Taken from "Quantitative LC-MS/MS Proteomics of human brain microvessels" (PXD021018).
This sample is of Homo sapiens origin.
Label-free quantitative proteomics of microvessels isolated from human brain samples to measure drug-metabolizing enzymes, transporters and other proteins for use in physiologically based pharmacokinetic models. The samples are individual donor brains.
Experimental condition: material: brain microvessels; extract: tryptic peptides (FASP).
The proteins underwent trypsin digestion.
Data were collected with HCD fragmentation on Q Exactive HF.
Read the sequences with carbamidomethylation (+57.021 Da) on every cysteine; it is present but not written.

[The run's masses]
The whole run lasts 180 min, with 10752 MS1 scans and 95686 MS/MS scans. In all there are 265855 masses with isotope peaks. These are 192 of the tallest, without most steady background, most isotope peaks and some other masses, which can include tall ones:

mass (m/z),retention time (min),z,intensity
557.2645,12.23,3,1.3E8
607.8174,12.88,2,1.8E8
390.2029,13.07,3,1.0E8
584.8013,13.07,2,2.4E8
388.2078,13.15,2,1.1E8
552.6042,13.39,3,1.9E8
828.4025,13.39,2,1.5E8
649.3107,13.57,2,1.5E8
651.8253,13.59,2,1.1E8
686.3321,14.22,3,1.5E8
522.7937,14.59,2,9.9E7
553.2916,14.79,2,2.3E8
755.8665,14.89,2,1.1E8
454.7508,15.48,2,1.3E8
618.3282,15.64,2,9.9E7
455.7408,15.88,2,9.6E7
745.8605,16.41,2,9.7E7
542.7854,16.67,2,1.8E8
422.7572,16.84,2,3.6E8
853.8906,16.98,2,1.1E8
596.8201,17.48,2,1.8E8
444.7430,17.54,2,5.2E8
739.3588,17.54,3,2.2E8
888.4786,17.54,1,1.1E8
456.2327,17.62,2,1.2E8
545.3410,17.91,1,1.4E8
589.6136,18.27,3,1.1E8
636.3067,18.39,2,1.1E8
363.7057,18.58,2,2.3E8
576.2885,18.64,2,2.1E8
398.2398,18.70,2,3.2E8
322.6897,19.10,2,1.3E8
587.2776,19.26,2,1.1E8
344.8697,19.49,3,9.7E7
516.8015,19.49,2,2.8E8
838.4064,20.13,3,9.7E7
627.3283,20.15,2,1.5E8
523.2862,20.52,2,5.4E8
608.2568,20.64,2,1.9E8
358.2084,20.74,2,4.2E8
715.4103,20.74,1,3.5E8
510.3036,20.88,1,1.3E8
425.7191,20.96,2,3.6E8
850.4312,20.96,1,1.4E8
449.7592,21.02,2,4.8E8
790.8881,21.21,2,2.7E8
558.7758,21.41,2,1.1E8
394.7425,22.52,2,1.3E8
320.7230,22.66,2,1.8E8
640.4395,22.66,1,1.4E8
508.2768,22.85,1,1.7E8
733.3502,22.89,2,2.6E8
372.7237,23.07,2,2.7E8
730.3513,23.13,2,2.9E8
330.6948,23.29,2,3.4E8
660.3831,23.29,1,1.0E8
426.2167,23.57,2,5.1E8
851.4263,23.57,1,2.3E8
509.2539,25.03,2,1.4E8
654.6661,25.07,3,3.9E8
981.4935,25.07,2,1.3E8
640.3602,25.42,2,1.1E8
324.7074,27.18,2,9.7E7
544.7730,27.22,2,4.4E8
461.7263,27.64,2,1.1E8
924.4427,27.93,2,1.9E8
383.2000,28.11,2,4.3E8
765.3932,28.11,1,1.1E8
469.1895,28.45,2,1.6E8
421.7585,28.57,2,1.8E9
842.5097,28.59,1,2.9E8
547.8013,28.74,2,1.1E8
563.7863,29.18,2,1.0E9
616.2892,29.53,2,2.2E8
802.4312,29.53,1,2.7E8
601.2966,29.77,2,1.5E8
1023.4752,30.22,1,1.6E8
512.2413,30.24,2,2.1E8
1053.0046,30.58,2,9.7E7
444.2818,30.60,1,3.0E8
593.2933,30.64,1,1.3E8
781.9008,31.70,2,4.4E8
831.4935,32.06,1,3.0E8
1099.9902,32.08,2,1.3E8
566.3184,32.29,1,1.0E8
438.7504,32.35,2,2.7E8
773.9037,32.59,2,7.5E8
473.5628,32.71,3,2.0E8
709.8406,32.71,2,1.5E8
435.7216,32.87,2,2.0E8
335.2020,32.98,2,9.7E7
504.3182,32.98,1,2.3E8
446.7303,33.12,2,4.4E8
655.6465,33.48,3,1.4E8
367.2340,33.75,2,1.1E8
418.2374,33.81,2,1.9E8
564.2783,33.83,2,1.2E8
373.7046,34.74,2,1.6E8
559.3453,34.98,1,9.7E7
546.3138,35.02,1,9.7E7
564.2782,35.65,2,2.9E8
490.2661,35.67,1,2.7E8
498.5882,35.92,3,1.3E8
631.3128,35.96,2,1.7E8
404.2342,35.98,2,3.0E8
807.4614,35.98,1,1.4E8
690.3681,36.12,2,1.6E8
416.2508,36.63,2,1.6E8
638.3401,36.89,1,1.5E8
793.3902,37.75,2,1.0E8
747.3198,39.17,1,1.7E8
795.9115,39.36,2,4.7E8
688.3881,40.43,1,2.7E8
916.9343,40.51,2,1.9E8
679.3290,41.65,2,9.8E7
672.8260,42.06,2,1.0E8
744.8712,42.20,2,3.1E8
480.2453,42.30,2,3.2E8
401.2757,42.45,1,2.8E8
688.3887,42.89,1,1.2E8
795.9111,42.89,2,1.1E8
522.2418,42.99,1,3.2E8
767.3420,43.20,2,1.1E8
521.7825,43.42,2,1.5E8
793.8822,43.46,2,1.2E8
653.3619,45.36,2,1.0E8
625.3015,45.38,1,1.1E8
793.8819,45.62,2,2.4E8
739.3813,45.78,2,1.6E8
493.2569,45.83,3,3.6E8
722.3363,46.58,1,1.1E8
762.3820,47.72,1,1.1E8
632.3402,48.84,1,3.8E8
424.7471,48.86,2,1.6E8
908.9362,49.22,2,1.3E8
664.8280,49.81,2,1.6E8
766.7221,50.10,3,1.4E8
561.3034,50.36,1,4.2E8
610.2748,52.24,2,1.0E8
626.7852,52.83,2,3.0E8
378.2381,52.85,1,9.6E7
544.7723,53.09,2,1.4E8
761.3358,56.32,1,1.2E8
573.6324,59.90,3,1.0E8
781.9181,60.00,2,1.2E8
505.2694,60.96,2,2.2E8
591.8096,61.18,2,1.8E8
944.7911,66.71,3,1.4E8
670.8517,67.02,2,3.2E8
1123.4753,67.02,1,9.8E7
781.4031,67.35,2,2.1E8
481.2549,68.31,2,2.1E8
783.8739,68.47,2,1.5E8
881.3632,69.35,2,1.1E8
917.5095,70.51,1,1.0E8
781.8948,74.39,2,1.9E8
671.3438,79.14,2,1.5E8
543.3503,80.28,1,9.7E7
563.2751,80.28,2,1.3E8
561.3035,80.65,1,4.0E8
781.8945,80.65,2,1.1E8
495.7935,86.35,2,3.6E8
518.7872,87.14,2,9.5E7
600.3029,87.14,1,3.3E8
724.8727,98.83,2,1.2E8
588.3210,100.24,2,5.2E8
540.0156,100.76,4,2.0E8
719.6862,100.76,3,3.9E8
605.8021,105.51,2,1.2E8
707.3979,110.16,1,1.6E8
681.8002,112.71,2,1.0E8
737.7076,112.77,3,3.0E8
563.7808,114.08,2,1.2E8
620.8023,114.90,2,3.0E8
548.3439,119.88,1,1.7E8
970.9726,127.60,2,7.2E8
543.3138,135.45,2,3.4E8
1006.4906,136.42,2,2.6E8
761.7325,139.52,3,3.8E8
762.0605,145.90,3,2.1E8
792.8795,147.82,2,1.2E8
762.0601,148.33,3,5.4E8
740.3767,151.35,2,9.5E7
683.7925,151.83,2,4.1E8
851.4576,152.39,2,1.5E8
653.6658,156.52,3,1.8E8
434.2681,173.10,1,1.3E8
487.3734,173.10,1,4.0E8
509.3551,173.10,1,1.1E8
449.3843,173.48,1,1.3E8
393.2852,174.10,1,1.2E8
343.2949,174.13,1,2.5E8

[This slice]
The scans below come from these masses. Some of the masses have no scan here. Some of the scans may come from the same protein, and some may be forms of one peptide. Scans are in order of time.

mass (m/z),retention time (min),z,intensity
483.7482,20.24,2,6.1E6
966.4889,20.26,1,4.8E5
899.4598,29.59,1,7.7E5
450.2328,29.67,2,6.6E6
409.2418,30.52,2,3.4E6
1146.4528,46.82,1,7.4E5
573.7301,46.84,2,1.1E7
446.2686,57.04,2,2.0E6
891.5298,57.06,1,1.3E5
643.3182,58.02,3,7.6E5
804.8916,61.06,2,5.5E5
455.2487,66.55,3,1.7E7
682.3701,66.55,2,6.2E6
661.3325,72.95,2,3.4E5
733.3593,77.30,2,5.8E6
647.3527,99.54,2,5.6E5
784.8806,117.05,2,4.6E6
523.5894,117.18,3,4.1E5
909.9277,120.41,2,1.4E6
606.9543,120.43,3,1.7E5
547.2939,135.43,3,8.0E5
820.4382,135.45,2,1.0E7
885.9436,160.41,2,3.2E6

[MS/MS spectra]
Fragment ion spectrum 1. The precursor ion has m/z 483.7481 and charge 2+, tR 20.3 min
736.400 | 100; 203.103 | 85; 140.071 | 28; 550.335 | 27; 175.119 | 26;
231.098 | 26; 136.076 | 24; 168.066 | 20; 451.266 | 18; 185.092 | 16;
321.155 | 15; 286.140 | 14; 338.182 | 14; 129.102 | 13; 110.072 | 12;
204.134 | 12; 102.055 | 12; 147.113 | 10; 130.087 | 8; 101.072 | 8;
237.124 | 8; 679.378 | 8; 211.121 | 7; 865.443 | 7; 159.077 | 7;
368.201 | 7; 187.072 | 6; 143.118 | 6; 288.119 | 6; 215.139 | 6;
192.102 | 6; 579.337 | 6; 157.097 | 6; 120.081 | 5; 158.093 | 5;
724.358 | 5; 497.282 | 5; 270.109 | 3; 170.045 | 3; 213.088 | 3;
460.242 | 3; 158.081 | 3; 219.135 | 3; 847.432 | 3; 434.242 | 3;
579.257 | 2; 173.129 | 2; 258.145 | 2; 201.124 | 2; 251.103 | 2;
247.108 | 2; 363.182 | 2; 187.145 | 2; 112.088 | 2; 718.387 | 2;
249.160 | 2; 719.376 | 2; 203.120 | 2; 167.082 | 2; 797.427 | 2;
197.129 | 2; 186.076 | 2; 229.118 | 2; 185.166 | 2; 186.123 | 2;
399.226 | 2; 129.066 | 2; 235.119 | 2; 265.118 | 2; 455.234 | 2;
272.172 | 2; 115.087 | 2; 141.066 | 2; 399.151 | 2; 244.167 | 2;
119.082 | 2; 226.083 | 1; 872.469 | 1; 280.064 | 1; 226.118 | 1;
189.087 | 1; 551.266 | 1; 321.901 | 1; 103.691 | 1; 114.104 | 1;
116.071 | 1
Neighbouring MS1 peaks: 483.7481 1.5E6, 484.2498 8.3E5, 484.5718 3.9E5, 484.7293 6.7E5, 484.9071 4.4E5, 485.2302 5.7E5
Sequence: TEGEVIYR (prob. 0.99)
Identified fragments:
y1: 175.119
y2: 338.182
y3: 451.266
y4: 550.335
y5: 679.378
y6: 736.400
y7: 865.443
b2: 231.098
b3: 288.119
y1-NH3: 158.093
y2-NH3: 321.155
y3-NH3: 434.242
y6-H2O: 718.387
y6-NH3: 719.376
y7-H2O: 847.432
b2-H2O: 213.088
b3-H2O: 270.109
b4-H2O: 399.151
a2: 203.103
internal-EG-CO: 159.077
internal-EG: 187.072
internal-EV-CO: 201.124
internal-EV: 229.118
internal-GEV: 286.140
internal-GEVI: 399.226
E immonium: 102.055
R-NH3 immonium: 112.088
Y immonium: 136.076

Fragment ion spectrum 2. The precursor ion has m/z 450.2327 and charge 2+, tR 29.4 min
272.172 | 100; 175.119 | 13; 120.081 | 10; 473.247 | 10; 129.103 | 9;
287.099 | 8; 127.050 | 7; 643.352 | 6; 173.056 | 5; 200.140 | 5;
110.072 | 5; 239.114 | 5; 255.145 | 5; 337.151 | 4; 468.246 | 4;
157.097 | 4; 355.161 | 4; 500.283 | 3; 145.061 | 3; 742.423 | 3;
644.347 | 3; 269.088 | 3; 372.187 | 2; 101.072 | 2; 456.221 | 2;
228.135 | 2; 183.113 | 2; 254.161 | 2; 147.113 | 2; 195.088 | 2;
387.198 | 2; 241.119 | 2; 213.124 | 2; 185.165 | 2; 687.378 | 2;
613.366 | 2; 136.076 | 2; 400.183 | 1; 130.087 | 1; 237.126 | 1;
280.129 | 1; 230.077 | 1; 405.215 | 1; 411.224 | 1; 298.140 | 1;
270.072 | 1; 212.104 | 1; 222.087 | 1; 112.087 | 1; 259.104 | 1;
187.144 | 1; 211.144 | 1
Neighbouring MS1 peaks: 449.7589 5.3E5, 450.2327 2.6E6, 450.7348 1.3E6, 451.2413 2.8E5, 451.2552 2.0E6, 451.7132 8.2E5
Sequence: GDNLLDPR (prob. 0.99)
Identified fragments:
y1: 175.119
y2: 272.172
y3: 387.198
y4: 500.283
y5: 613.366
b2: 173.056
b3: 287.099
b4: 400.183
y2-H2O: 254.161
y2-NH3: 255.145
b3-H2O: 269.088
b3-NH3: 270.072
a2: 145.061
a3: 259.104
a4: 372.187
internal-NL-CO: 200.140
internal-NL: 228.135
internal-DN: 230.077
R-NH3 immonium: 112.087

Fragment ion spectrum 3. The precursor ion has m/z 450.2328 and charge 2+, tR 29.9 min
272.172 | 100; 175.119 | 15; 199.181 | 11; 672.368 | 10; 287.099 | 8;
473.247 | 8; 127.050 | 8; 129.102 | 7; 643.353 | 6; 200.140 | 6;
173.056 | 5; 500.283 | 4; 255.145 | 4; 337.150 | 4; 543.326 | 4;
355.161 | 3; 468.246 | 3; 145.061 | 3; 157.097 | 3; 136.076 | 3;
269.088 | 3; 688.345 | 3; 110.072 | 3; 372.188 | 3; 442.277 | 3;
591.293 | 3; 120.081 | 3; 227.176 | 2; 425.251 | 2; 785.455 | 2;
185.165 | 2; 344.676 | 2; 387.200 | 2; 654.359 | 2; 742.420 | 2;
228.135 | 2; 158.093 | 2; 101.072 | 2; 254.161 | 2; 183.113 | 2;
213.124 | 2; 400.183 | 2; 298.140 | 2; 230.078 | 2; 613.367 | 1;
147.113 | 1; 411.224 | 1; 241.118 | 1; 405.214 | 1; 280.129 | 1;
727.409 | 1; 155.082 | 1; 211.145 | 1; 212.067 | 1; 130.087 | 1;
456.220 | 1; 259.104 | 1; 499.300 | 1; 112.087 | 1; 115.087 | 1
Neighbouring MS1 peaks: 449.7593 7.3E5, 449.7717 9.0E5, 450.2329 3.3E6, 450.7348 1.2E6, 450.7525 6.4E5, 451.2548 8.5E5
The same precursor as scan 2. Shared peaks include that scan's b2, b3, b4, y1, y2, y3, y4 and y5.
Sequence: GDNLLDPR (prob. 0.99)
Identified fragments:
y1: 175.119
y2: 272.172
y3: 387.200
y4: 500.283
y5: 613.367
y6: 727.409
b2: 173.056
b3: 287.099
b4: 400.183
y1-NH3: 158.093
y2-H2O: 254.161
y2-NH3: 255.145
b3-H2O: 269.088
a2: 145.061
a3: 259.104
a4: 372.188
internal-LL-CO: 199.181
internal-NL-CO: 200.140
internal-LL: 227.176
internal-NL: 228.135
internal-DN: 230.078
R-NH3 immonium: 112.087

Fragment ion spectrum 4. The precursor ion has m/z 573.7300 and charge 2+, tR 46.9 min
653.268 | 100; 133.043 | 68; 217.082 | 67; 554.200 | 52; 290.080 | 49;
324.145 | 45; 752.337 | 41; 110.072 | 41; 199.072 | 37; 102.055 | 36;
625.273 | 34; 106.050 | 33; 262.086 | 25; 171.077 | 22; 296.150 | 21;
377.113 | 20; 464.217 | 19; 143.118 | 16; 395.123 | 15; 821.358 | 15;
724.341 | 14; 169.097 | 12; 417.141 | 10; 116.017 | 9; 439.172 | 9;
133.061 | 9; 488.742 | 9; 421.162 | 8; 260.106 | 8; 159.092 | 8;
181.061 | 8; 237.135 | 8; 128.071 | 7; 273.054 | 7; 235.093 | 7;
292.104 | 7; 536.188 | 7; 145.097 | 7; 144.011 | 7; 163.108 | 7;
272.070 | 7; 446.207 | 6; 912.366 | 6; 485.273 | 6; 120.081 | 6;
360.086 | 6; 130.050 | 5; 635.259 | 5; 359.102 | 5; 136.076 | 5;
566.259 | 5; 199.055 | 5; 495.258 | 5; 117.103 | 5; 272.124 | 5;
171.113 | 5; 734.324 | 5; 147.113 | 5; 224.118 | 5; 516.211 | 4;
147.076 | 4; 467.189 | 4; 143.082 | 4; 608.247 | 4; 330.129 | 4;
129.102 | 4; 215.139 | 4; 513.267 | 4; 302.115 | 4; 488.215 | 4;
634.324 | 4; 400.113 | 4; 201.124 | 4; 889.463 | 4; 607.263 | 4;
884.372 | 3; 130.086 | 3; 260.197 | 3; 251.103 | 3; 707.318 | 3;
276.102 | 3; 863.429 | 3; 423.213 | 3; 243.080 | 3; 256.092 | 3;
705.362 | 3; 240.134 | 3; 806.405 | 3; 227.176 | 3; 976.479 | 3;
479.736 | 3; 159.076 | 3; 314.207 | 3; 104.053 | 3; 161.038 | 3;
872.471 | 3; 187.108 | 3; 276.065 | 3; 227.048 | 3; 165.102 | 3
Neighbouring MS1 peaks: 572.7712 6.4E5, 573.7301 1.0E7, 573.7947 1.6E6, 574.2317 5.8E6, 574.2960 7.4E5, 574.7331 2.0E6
Sequence: HWDDVVCES (prob. 0.99)
Identified fragments:
y1: 106.050
y2: 235.093
y3: 395.123
b2: 324.145
b3: 439.172
b4: 554.200
b5: 653.268
b6: 752.337
b7: 912.366
y2-H2O: 217.082
y3-H2O: 377.113
b3-H2O: 421.162
b4-H2O: 536.188
b5-H2O: 635.259
b6-H2O: 734.324
a2: 296.150
a5: 625.273
a6: 724.341
a7: 884.372
internal-VC: 260.106
internal-CE-CO: 262.086
internal-CE-H2O: 272.070
internal-CE: 290.080
internal-WD: 302.115
internal-DDV: 330.129
internal-WDD: 417.141
internal-VVCE: 488.215
internal-WDDV: 516.211
E immonium: 102.055
H immonium: 110.072
C(cam) immonium: 133.043
W immonium: 159.092

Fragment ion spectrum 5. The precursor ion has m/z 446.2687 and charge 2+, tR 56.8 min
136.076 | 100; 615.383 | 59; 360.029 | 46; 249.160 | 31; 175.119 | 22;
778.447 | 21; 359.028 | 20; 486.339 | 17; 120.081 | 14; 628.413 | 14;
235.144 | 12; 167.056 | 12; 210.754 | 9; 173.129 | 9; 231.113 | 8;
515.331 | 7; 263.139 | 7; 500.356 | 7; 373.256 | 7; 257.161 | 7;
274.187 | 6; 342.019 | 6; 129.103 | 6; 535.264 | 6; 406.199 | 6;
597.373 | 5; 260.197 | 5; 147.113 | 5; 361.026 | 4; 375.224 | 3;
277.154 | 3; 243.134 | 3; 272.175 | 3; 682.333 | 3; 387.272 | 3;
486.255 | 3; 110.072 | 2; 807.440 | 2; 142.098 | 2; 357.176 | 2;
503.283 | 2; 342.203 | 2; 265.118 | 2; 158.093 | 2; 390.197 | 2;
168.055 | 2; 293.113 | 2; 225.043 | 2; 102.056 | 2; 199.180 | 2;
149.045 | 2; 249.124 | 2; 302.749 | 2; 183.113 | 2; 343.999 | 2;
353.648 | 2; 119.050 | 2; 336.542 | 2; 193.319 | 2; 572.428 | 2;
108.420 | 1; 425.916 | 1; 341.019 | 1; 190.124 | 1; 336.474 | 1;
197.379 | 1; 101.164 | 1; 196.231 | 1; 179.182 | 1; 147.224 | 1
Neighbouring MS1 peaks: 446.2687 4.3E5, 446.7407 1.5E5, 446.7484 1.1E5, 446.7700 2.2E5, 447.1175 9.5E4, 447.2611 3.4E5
Sequence: LYELVVR (prob. 0.99)
Identified fragments:
y1: 175.119
y2: 274.187
y3: 373.256
y4: 486.339
y5: 615.383
y6: 778.447
b2: 277.154
b3: 406.199
y1-NH3: 158.093
y2-NH3: 257.161
y5-H2O: 597.373
a2: 249.160
internal-EL: 243.134
internal-YE-CO: 265.118
internal-YE: 293.113
internal-ELV: 342.203
E immonium: 102.056
Y immonium: 136.076

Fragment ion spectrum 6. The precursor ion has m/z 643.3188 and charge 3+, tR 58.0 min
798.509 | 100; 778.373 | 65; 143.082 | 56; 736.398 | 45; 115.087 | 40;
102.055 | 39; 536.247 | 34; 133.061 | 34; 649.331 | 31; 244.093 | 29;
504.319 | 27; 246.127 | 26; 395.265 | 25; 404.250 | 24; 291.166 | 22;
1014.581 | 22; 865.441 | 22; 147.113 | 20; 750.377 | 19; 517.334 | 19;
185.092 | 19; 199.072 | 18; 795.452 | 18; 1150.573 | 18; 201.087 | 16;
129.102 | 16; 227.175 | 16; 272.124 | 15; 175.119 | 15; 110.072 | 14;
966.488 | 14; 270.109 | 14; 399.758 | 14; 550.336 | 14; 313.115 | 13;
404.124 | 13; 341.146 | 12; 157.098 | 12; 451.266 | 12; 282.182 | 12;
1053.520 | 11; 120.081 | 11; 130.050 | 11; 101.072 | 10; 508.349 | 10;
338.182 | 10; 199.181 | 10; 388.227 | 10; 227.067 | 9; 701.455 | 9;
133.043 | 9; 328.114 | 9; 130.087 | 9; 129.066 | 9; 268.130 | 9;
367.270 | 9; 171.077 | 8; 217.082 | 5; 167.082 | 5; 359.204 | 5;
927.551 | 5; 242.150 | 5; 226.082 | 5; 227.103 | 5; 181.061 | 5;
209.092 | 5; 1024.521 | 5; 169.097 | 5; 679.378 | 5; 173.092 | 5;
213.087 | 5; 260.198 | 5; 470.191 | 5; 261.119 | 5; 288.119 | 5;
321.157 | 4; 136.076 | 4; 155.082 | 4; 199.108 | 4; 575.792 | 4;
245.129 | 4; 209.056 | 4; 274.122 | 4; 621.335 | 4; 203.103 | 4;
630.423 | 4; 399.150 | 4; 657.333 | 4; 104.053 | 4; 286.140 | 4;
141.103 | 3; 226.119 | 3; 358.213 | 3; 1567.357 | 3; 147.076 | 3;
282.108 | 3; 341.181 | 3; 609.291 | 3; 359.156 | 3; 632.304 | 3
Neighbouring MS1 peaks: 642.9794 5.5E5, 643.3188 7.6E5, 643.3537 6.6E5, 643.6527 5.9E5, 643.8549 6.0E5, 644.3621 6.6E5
Compared with scan 1, the neutral mass is about 961.45 Da heavier. Recurring here: that scan's y1, y2, y3, y4, y5, y6 and y7.
Sequence: RYSEIEPSTEGEVIYR (prob. 0.99)
Identified fragments:
y1: 175.119
y2: 338.182
y3: 451.266
y4: 550.336
y5: 679.378
y6: 736.398
y7: 865.441
y8: 966.488
y9: 1053.520
y10: 1150.573
y10^2: 575.792
b4: 536.247
b5: 649.331
b6: 778.373
y2-NH3: 321.157
b5-NH3: 632.304
a5: 621.335
a6: 750.377
internal-PST-H2O: 268.130
internal-TEG-H2O: 270.109
internal-PST: 286.140
internal-TEG: 288.119
E immonium: 102.055
Y immonium: 136.076

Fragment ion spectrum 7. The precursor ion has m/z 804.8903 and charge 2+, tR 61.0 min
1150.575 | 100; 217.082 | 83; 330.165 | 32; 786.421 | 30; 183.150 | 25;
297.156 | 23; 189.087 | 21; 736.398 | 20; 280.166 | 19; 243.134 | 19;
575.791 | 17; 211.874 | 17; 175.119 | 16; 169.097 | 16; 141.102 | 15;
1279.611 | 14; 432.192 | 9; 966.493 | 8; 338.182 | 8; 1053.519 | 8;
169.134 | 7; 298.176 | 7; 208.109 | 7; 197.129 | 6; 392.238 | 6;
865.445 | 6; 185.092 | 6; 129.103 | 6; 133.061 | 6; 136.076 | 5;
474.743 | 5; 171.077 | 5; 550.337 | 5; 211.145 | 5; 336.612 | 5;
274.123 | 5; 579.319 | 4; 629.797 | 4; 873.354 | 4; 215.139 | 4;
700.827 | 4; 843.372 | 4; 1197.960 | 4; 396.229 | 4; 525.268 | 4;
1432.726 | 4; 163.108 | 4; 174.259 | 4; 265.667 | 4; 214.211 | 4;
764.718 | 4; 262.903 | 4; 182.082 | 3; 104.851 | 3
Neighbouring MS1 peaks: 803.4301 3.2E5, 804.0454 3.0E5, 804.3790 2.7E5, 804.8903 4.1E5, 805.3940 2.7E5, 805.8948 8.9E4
Relative to scan 6, the neutral mass is about 319.17 Da lighter. Shared peaks include scan 6's y2, y4, y6, y7, y8, y9, y10 and y10^2. Moved by the same mass: that scan's b4 to 217.082 (b2 here), b5 to 330.165 (b3 here).
Sequence: SEIEPSTEGEVIYR (prob. 0.99)
Identified fragments:
y1: 175.119
y2: 338.182
y4: 550.337
y6: 736.398
y7: 865.445
y8: 966.493
y9: 1053.519
y10: 1150.575
y10^2: 575.791
y11: 1279.611
b2: 217.082
b3: 330.165
y8-H2O^2: 474.743
a2: 189.087
internal-PS: 185.092
internal-EI-CO: 215.139
internal-EI: 243.134
Y immonium: 136.076

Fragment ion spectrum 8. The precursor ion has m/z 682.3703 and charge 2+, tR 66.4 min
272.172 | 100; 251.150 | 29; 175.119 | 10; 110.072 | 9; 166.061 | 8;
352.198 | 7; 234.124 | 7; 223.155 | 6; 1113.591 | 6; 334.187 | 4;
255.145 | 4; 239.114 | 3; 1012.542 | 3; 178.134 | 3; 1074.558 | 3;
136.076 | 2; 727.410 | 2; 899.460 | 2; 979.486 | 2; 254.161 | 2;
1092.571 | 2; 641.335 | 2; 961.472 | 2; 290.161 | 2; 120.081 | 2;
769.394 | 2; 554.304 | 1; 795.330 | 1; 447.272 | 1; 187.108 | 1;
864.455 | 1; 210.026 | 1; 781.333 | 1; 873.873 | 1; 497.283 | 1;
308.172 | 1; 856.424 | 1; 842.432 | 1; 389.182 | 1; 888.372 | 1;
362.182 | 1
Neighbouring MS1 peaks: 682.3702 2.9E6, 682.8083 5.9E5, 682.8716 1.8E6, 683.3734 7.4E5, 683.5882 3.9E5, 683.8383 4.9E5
Against scan 3, this peptide measures about 464.28 Da heavier. Shared peaks include scan 3's y1, y2 and y6. Shifted by that mass: scan 3's b4 to 864.455 (b8 here).
Sequence: LHTLGDNLLDPR (prob. 0.99)
Identified fragments:
y1: 175.119
y2: 272.172
y6: 727.410
y7: 842.432
y8: 899.460
y9: 1012.542
y10: 1113.591
b2: 251.150
b3: 352.198
b8: 864.455
b10: 1092.571
y2-H2O: 254.161
y2-NH3: 255.145
b3-H2O: 334.187
b4-H2O: 447.272
b10-H2O: 1074.558
a2: 223.155
internal-HT: 239.114
H immonium: 110.072

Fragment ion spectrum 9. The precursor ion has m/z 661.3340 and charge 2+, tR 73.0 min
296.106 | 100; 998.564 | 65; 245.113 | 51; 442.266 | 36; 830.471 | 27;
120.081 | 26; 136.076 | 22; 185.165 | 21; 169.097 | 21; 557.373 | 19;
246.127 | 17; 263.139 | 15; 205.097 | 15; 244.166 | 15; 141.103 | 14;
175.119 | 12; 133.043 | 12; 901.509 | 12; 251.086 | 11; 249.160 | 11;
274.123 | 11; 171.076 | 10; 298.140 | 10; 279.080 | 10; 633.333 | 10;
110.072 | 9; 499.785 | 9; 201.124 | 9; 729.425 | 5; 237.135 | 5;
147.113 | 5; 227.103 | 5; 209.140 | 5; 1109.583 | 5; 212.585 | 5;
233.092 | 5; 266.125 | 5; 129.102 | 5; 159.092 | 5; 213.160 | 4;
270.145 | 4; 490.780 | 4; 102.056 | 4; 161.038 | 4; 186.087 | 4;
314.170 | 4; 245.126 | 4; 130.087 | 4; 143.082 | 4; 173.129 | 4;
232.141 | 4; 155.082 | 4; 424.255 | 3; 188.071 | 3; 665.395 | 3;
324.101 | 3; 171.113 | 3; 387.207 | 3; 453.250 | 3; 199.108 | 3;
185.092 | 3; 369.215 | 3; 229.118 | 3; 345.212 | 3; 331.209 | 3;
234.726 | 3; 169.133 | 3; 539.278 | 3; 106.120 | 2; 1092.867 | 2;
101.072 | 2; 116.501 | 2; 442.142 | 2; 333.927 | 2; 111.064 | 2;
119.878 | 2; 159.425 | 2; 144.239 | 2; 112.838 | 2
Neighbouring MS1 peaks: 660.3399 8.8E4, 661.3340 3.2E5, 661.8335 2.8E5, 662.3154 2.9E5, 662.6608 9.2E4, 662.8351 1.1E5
Sequence: CYPATGDLLVGR (prob. 0.99)
Identified fragments:
y1: 175.119
y2: 232.141
y3: 331.209
y5: 557.373
y7: 729.425
y8: 830.471
y9: 901.509
y10: 998.564
y10^2: 499.785
b2: 324.101
y10-H2O^2: 490.780
a1: 133.043
a2: 296.106
internal-PAT: 270.145
Y immonium: 136.076

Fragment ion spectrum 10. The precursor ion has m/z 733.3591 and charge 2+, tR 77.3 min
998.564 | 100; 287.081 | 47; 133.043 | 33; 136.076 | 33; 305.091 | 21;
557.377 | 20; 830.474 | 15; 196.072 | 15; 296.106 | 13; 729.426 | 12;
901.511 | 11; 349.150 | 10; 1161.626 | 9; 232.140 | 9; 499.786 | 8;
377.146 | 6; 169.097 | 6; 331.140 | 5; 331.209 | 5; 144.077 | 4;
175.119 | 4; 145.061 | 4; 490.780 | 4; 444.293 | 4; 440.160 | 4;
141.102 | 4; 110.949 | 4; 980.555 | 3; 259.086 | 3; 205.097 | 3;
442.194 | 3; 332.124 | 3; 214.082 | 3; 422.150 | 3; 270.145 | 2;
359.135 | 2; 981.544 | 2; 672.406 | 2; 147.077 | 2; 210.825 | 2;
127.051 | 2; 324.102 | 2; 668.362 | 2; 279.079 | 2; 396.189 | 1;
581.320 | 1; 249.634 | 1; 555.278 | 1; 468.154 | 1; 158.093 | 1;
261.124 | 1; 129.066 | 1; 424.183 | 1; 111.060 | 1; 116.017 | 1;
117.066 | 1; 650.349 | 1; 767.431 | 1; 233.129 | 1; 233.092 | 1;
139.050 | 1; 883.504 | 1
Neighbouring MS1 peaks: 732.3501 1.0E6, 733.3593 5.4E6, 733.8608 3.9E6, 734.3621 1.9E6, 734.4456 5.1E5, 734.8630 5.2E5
Against scan 9, the neutral mass is about 144.05 Da heavier. Recurring here: scan 9's y2, y3, y5, y7, y8, y9, y10 and y10^2. Shifted by that mass: scan 9's b2 to 468.154 (b4 here).
Sequence: GSCYPATGDLLVGR (prob. 0.99)
Identified fragments:
y1: 175.119
y2: 232.140
y3: 331.209
y4: 444.293
y5: 557.377
y6: 672.406
y7: 729.426
y8: 830.474
y9: 901.511
y10: 998.564
y10^2: 499.786
y11: 1161.626
y11^2: 581.320
b2: 145.061
b3: 305.091
b4: 468.154
y1-NH3: 158.093
y9-H2O: 883.504
y10-H2O: 980.555
y10-NH3: 981.544
y10-H2O^2: 490.780
b2-H2O: 127.051
b3-H2O: 287.081
a2: 117.066
a4: 440.160
internal-PA-CO: 141.102
internal-PA: 169.097
internal-YP-CO: 233.129
internal-YP: 261.124
internal-PAT: 270.145
internal-CY-CO: 296.106
internal-CY: 324.102
internal-PATGD: 442.194
internal-PATGDL: 555.278
C(cam) immonium: 133.043
Y immonium: 136.076

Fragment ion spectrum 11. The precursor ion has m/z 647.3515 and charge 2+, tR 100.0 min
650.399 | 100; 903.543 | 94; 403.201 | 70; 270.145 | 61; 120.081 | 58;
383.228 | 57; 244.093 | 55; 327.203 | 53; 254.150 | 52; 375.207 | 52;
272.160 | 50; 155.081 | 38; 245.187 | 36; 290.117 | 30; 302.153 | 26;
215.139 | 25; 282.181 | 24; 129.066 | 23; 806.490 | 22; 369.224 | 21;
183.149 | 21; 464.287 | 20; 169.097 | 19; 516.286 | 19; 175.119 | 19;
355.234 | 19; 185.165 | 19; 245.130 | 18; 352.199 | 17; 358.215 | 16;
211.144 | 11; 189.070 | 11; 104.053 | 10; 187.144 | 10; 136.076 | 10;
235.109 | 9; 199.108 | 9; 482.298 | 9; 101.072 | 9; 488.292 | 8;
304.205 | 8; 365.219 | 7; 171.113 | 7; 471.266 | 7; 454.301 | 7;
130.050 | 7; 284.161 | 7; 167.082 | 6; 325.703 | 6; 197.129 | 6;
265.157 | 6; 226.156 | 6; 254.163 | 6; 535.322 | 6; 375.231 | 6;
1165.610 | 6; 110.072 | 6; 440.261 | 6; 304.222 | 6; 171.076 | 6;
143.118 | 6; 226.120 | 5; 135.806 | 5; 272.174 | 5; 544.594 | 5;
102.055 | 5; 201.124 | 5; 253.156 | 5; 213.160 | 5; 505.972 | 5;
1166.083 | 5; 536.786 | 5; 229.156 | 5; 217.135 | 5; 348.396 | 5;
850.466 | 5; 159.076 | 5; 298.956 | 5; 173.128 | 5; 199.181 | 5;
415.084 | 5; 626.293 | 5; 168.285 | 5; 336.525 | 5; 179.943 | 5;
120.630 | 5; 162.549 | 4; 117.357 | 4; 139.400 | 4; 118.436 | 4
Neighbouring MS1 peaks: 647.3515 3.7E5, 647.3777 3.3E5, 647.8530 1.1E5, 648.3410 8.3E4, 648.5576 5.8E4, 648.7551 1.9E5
Sequence: GADFPGVPLAPPR (prob. 0.99)
Identified fragments:
y1: 175.119
y2: 272.174
y3: 369.224
y4: 440.261
y6: 650.399
y6^2: 325.703
y8: 806.490
y9: 903.543
b2: 129.066
b3: 244.093
y2-H2O: 254.163
y3-NH3: 352.199
b7-H2O: 626.293
a2: 101.072
internal-PGV: 254.150
internal-PLA: 282.181
internal-PGVPL: 464.287
internal-PGVPLA: 535.322
F immonium: 120.081

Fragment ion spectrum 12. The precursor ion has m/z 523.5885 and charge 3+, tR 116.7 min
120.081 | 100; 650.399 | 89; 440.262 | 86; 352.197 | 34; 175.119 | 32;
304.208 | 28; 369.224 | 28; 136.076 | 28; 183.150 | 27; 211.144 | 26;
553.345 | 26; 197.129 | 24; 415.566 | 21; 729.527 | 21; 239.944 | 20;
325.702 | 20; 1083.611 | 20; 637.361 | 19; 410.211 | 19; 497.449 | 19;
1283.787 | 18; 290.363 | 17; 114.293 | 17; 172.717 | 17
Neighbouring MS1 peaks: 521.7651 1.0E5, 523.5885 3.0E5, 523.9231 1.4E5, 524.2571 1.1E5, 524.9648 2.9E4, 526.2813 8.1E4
Relative to scan 11, the neutral mass is about 275.06 Da heavier. Shared peaks include that scan's y1, y3, y4, y6 and y6^2.
Sequence: DCGADFPGVPLAPPR (prob. 0.90)
Identified fragments:
y1: 175.119
y3: 369.224
y4: 440.262
y5: 553.345
y6: 650.399
y6^2: 325.702
y3-NH3: 352.197
internal-PL-CO: 183.150
internal-VP: 197.129
internal-PL: 211.144
F immonium: 120.081

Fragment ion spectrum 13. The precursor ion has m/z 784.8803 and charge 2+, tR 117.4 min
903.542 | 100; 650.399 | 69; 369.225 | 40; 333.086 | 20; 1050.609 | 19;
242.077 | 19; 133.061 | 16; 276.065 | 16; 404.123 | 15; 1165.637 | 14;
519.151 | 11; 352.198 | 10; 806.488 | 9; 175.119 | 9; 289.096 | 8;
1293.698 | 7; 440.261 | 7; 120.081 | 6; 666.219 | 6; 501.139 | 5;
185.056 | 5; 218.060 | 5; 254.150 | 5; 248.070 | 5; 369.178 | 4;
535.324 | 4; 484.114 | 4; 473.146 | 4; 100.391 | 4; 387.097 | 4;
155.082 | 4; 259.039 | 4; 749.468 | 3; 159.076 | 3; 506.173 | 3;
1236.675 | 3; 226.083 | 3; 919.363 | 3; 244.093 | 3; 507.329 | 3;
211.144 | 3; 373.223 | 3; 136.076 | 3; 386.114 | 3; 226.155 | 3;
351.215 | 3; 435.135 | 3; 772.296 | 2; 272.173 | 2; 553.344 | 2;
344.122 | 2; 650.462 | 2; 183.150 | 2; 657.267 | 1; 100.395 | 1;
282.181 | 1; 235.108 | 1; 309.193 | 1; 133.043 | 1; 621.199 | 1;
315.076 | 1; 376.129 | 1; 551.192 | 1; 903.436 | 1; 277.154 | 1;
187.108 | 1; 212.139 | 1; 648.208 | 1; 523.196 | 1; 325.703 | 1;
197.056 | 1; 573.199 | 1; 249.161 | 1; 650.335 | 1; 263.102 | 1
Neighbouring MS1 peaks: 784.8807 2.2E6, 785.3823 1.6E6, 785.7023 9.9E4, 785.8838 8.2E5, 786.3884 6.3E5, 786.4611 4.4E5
Same neutral mass as scan 12, at another charge. Recurring here: that scan's y1, y3, y4, y5 and y6.
Sequence: DCGADFPGVPLAPPR (prob. 0.99)
Identified fragments:
y1: 175.119
y2: 272.173
y3: 369.225
y4: 440.261
y5: 553.344
y6: 650.399
y7: 749.468
y8: 806.488
y9: 903.542
y10: 1050.609
y11: 1165.637
y12: 1236.675
y13: 1293.698
b2: 276.065
b3: 333.086
b4: 404.123
b5: 519.151
b6: 666.219
b9: 919.363
y3-H2O: 351.215
y3-NH3: 352.198
b3-H2O: 315.076
b4-H2O: 386.114
b5-H2O: 501.139
b6-H2O: 648.208
a2: 248.070
a4: 376.129
internal-PG: 155.082
internal-PL-CO: 183.150
internal-PL: 211.144
internal-CG: 218.060
internal-DF-CO: 235.108
internal-GAD: 244.093
internal-PGV: 254.150
internal-DF: 263.102
internal-PLA: 282.181
internal-CGA: 289.096
internal-PGVPLA: 535.324
F immonium: 120.081
C(cam) immonium: 133.043

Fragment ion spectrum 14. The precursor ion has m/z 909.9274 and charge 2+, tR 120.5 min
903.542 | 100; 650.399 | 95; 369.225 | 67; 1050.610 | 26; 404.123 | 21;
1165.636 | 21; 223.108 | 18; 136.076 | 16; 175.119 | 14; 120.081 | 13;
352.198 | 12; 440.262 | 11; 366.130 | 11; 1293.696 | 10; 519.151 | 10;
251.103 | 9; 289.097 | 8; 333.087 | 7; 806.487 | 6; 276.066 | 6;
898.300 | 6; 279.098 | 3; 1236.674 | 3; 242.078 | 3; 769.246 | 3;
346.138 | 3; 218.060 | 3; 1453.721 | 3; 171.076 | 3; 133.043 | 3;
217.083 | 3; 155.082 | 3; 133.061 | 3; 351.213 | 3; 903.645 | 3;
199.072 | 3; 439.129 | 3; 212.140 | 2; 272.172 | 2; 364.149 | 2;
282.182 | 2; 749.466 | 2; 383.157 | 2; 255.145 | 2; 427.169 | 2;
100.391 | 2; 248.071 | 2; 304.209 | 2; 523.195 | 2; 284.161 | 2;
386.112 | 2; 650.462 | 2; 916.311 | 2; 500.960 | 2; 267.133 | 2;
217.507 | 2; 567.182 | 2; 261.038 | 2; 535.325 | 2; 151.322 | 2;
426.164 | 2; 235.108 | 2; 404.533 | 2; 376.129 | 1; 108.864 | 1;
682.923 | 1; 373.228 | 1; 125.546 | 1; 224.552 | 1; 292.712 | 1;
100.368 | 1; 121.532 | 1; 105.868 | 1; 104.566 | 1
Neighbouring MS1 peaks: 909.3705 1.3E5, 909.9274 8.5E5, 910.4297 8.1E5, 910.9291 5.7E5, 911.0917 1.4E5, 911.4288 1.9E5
Against scan 13, this peptide measures about 250.09 Da heavier. Shared peaks include scan 13's y6, y7, y8, y9, y10, y11, y12 and y13. Moved by the same mass: scan 13's b5 to 769.246 (b7 here), b6 to 916.311 (b8 here).
Sequence: SYDCGADFPGVPLAPPR (prob. 0.99)
Identified fragments:
y1: 175.119
y2: 272.172
y3: 369.225
y4: 440.262
y6: 650.399
y7: 749.466
y8: 806.487
y9: 903.542
y10: 1050.610
y11: 1165.636
y12: 1236.674
y13: 1293.696
y14: 1453.721
b2: 251.103
b3: 366.130
b7: 769.246
b8: 916.311
y2-NH3: 255.145
y3-H2O: 351.213
y3-NH3: 352.198
b8-H2O: 898.300
a2: 223.108
internal-PG: 155.082
internal-CG: 218.060
internal-DC-CO: 248.071
internal-DC: 276.066
internal-YD: 279.098
internal-PLA: 282.182
internal-CGA: 289.097
internal-DCG: 333.087
internal-DCGA: 404.123
internal-YDC: 439.129
internal-PGVPLA: 535.325
F immonium: 120.081
C(cam) immonium: 133.043
Y immonium: 136.076

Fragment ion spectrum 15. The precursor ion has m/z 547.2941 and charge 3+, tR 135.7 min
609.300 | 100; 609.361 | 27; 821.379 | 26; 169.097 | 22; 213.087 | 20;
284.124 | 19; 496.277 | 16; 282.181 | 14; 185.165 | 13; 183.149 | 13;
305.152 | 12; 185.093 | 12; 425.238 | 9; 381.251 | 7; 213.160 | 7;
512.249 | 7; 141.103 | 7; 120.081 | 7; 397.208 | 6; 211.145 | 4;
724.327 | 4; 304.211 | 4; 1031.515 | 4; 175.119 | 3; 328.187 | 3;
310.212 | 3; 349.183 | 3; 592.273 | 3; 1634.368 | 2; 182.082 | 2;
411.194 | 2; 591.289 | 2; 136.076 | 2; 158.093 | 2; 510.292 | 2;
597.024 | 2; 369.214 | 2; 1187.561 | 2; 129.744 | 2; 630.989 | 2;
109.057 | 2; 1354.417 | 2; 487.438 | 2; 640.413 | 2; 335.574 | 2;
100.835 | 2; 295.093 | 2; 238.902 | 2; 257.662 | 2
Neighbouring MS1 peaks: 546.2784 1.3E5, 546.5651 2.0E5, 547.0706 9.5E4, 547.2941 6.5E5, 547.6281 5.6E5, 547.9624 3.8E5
Sequence: VLDPAIPIPDPYSSR (prob. 0.99)
Identified fragments:
y1: 175.119
y3: 349.183
y4: 512.249
y5: 609.300
y5^2: 305.152
y6: 724.327
y7: 821.379
y7^2: 411.194
y9: 1031.515
b2: 213.160
b3: 328.187
b4: 425.238
b5: 496.277
b6: 609.361
y1-NH3: 158.093
y5-H2O: 591.289
y5-NH3: 592.273
a2: 185.165
internal-PA-CO: 141.103
internal-PA: 169.097
internal-IP-CO: 183.149
internal-DP-CO: 185.093
internal-IP: 211.145
internal-DP: 213.087
internal-PAI: 282.181
internal-DPA: 284.124
internal-LDPA: 397.208
Y immonium: 136.076

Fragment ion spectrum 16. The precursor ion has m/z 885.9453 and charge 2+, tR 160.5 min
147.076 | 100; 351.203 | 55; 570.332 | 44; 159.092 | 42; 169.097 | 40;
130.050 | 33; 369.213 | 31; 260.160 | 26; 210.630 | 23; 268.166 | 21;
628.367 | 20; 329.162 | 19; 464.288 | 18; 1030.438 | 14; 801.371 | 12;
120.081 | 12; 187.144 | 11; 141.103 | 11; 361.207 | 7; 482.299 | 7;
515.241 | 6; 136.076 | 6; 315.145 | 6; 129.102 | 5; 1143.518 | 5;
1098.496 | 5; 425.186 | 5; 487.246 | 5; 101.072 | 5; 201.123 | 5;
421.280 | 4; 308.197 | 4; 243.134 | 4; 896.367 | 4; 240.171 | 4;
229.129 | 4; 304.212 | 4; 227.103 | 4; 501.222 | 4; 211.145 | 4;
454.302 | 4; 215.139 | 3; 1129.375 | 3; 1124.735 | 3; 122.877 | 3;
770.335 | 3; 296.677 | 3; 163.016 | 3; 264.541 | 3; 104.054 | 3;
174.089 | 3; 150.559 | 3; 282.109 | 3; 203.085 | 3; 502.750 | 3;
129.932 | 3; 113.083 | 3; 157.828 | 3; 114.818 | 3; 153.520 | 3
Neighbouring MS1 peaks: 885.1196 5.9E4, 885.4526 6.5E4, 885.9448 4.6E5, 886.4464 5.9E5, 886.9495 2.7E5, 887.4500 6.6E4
Sequence: AAWWQSENGIPAVTIQ (prob. 0.90)
Identified fragments:
y1: 147.076
y2: 260.160
y3: 361.207
y6: 628.367
b3: 329.162
b4: 515.241
b9: 1030.438
b10: 1143.518
y1-NH3: 130.050
y2-NH3: 243.134
a4: 487.246
internal-GIP: 268.166
internal-PAVT: 369.213
internal-PAVTI: 482.299
internal-WWQ: 501.222
Q immonium: 101.072
W immonium: 159.092

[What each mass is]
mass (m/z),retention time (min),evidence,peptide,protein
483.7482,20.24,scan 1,TEGEVIYR,LAMB2
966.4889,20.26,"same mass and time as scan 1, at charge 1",TEGEVIYR,LAMB2
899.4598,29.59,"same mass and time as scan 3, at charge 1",GDNLLDPR,LAMB2
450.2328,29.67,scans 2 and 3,GDNLLDPR,LAMB2
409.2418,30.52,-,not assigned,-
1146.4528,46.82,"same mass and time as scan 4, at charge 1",HWDDVVCES,LAMB2
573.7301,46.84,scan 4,HWDDVVCES,LAMB2
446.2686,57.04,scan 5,LYELVVR,LAMB2
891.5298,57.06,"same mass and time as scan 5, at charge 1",LYELVVR,LAMB2
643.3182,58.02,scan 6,RYSEIEPSTEGEVIYR,LAMB2
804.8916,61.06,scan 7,SEIEPSTEGEVIYR,LAMB2
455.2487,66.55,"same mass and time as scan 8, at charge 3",LHTLGDNLLDPR,LAMB2
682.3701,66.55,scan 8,LHTLGDNLLDPR,LAMB2
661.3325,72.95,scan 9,CYPATGDLLVGR,LAMB2
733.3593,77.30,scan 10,GSCYPATGDLLVGR,LAMB2
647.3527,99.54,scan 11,GADFPGVPLAPPR,LAMB2
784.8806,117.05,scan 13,DCGADFPGVPLAPPR,LAMB2
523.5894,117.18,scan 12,DCGADFPGVPLAPPR,LAMB2
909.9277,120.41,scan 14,SYDCGADFPGVPLAPPR,LAMB2
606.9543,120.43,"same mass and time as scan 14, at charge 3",SYDCGADFPGVPLAPPR,LAMB2
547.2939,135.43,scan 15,VLDPAIPIPDPYSSR,LAMB2
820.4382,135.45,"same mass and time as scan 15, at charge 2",VLDPAIPIPDPYSSR,LAMB2
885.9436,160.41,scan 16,AAWWQSENGIPAVTIQ,LAMB2

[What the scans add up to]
- Scans 1, 2, 3, 4, 5, 6, 7, 8, 9, 10, 11, 12, 13, 14, 15 and 16: 14 peptides of Laminin subunit beta-2 (LAMB2, P55268). These scans cover residues 45-58, 121-136, 179-235, 252-263 and 274-280 of its 1798 residues.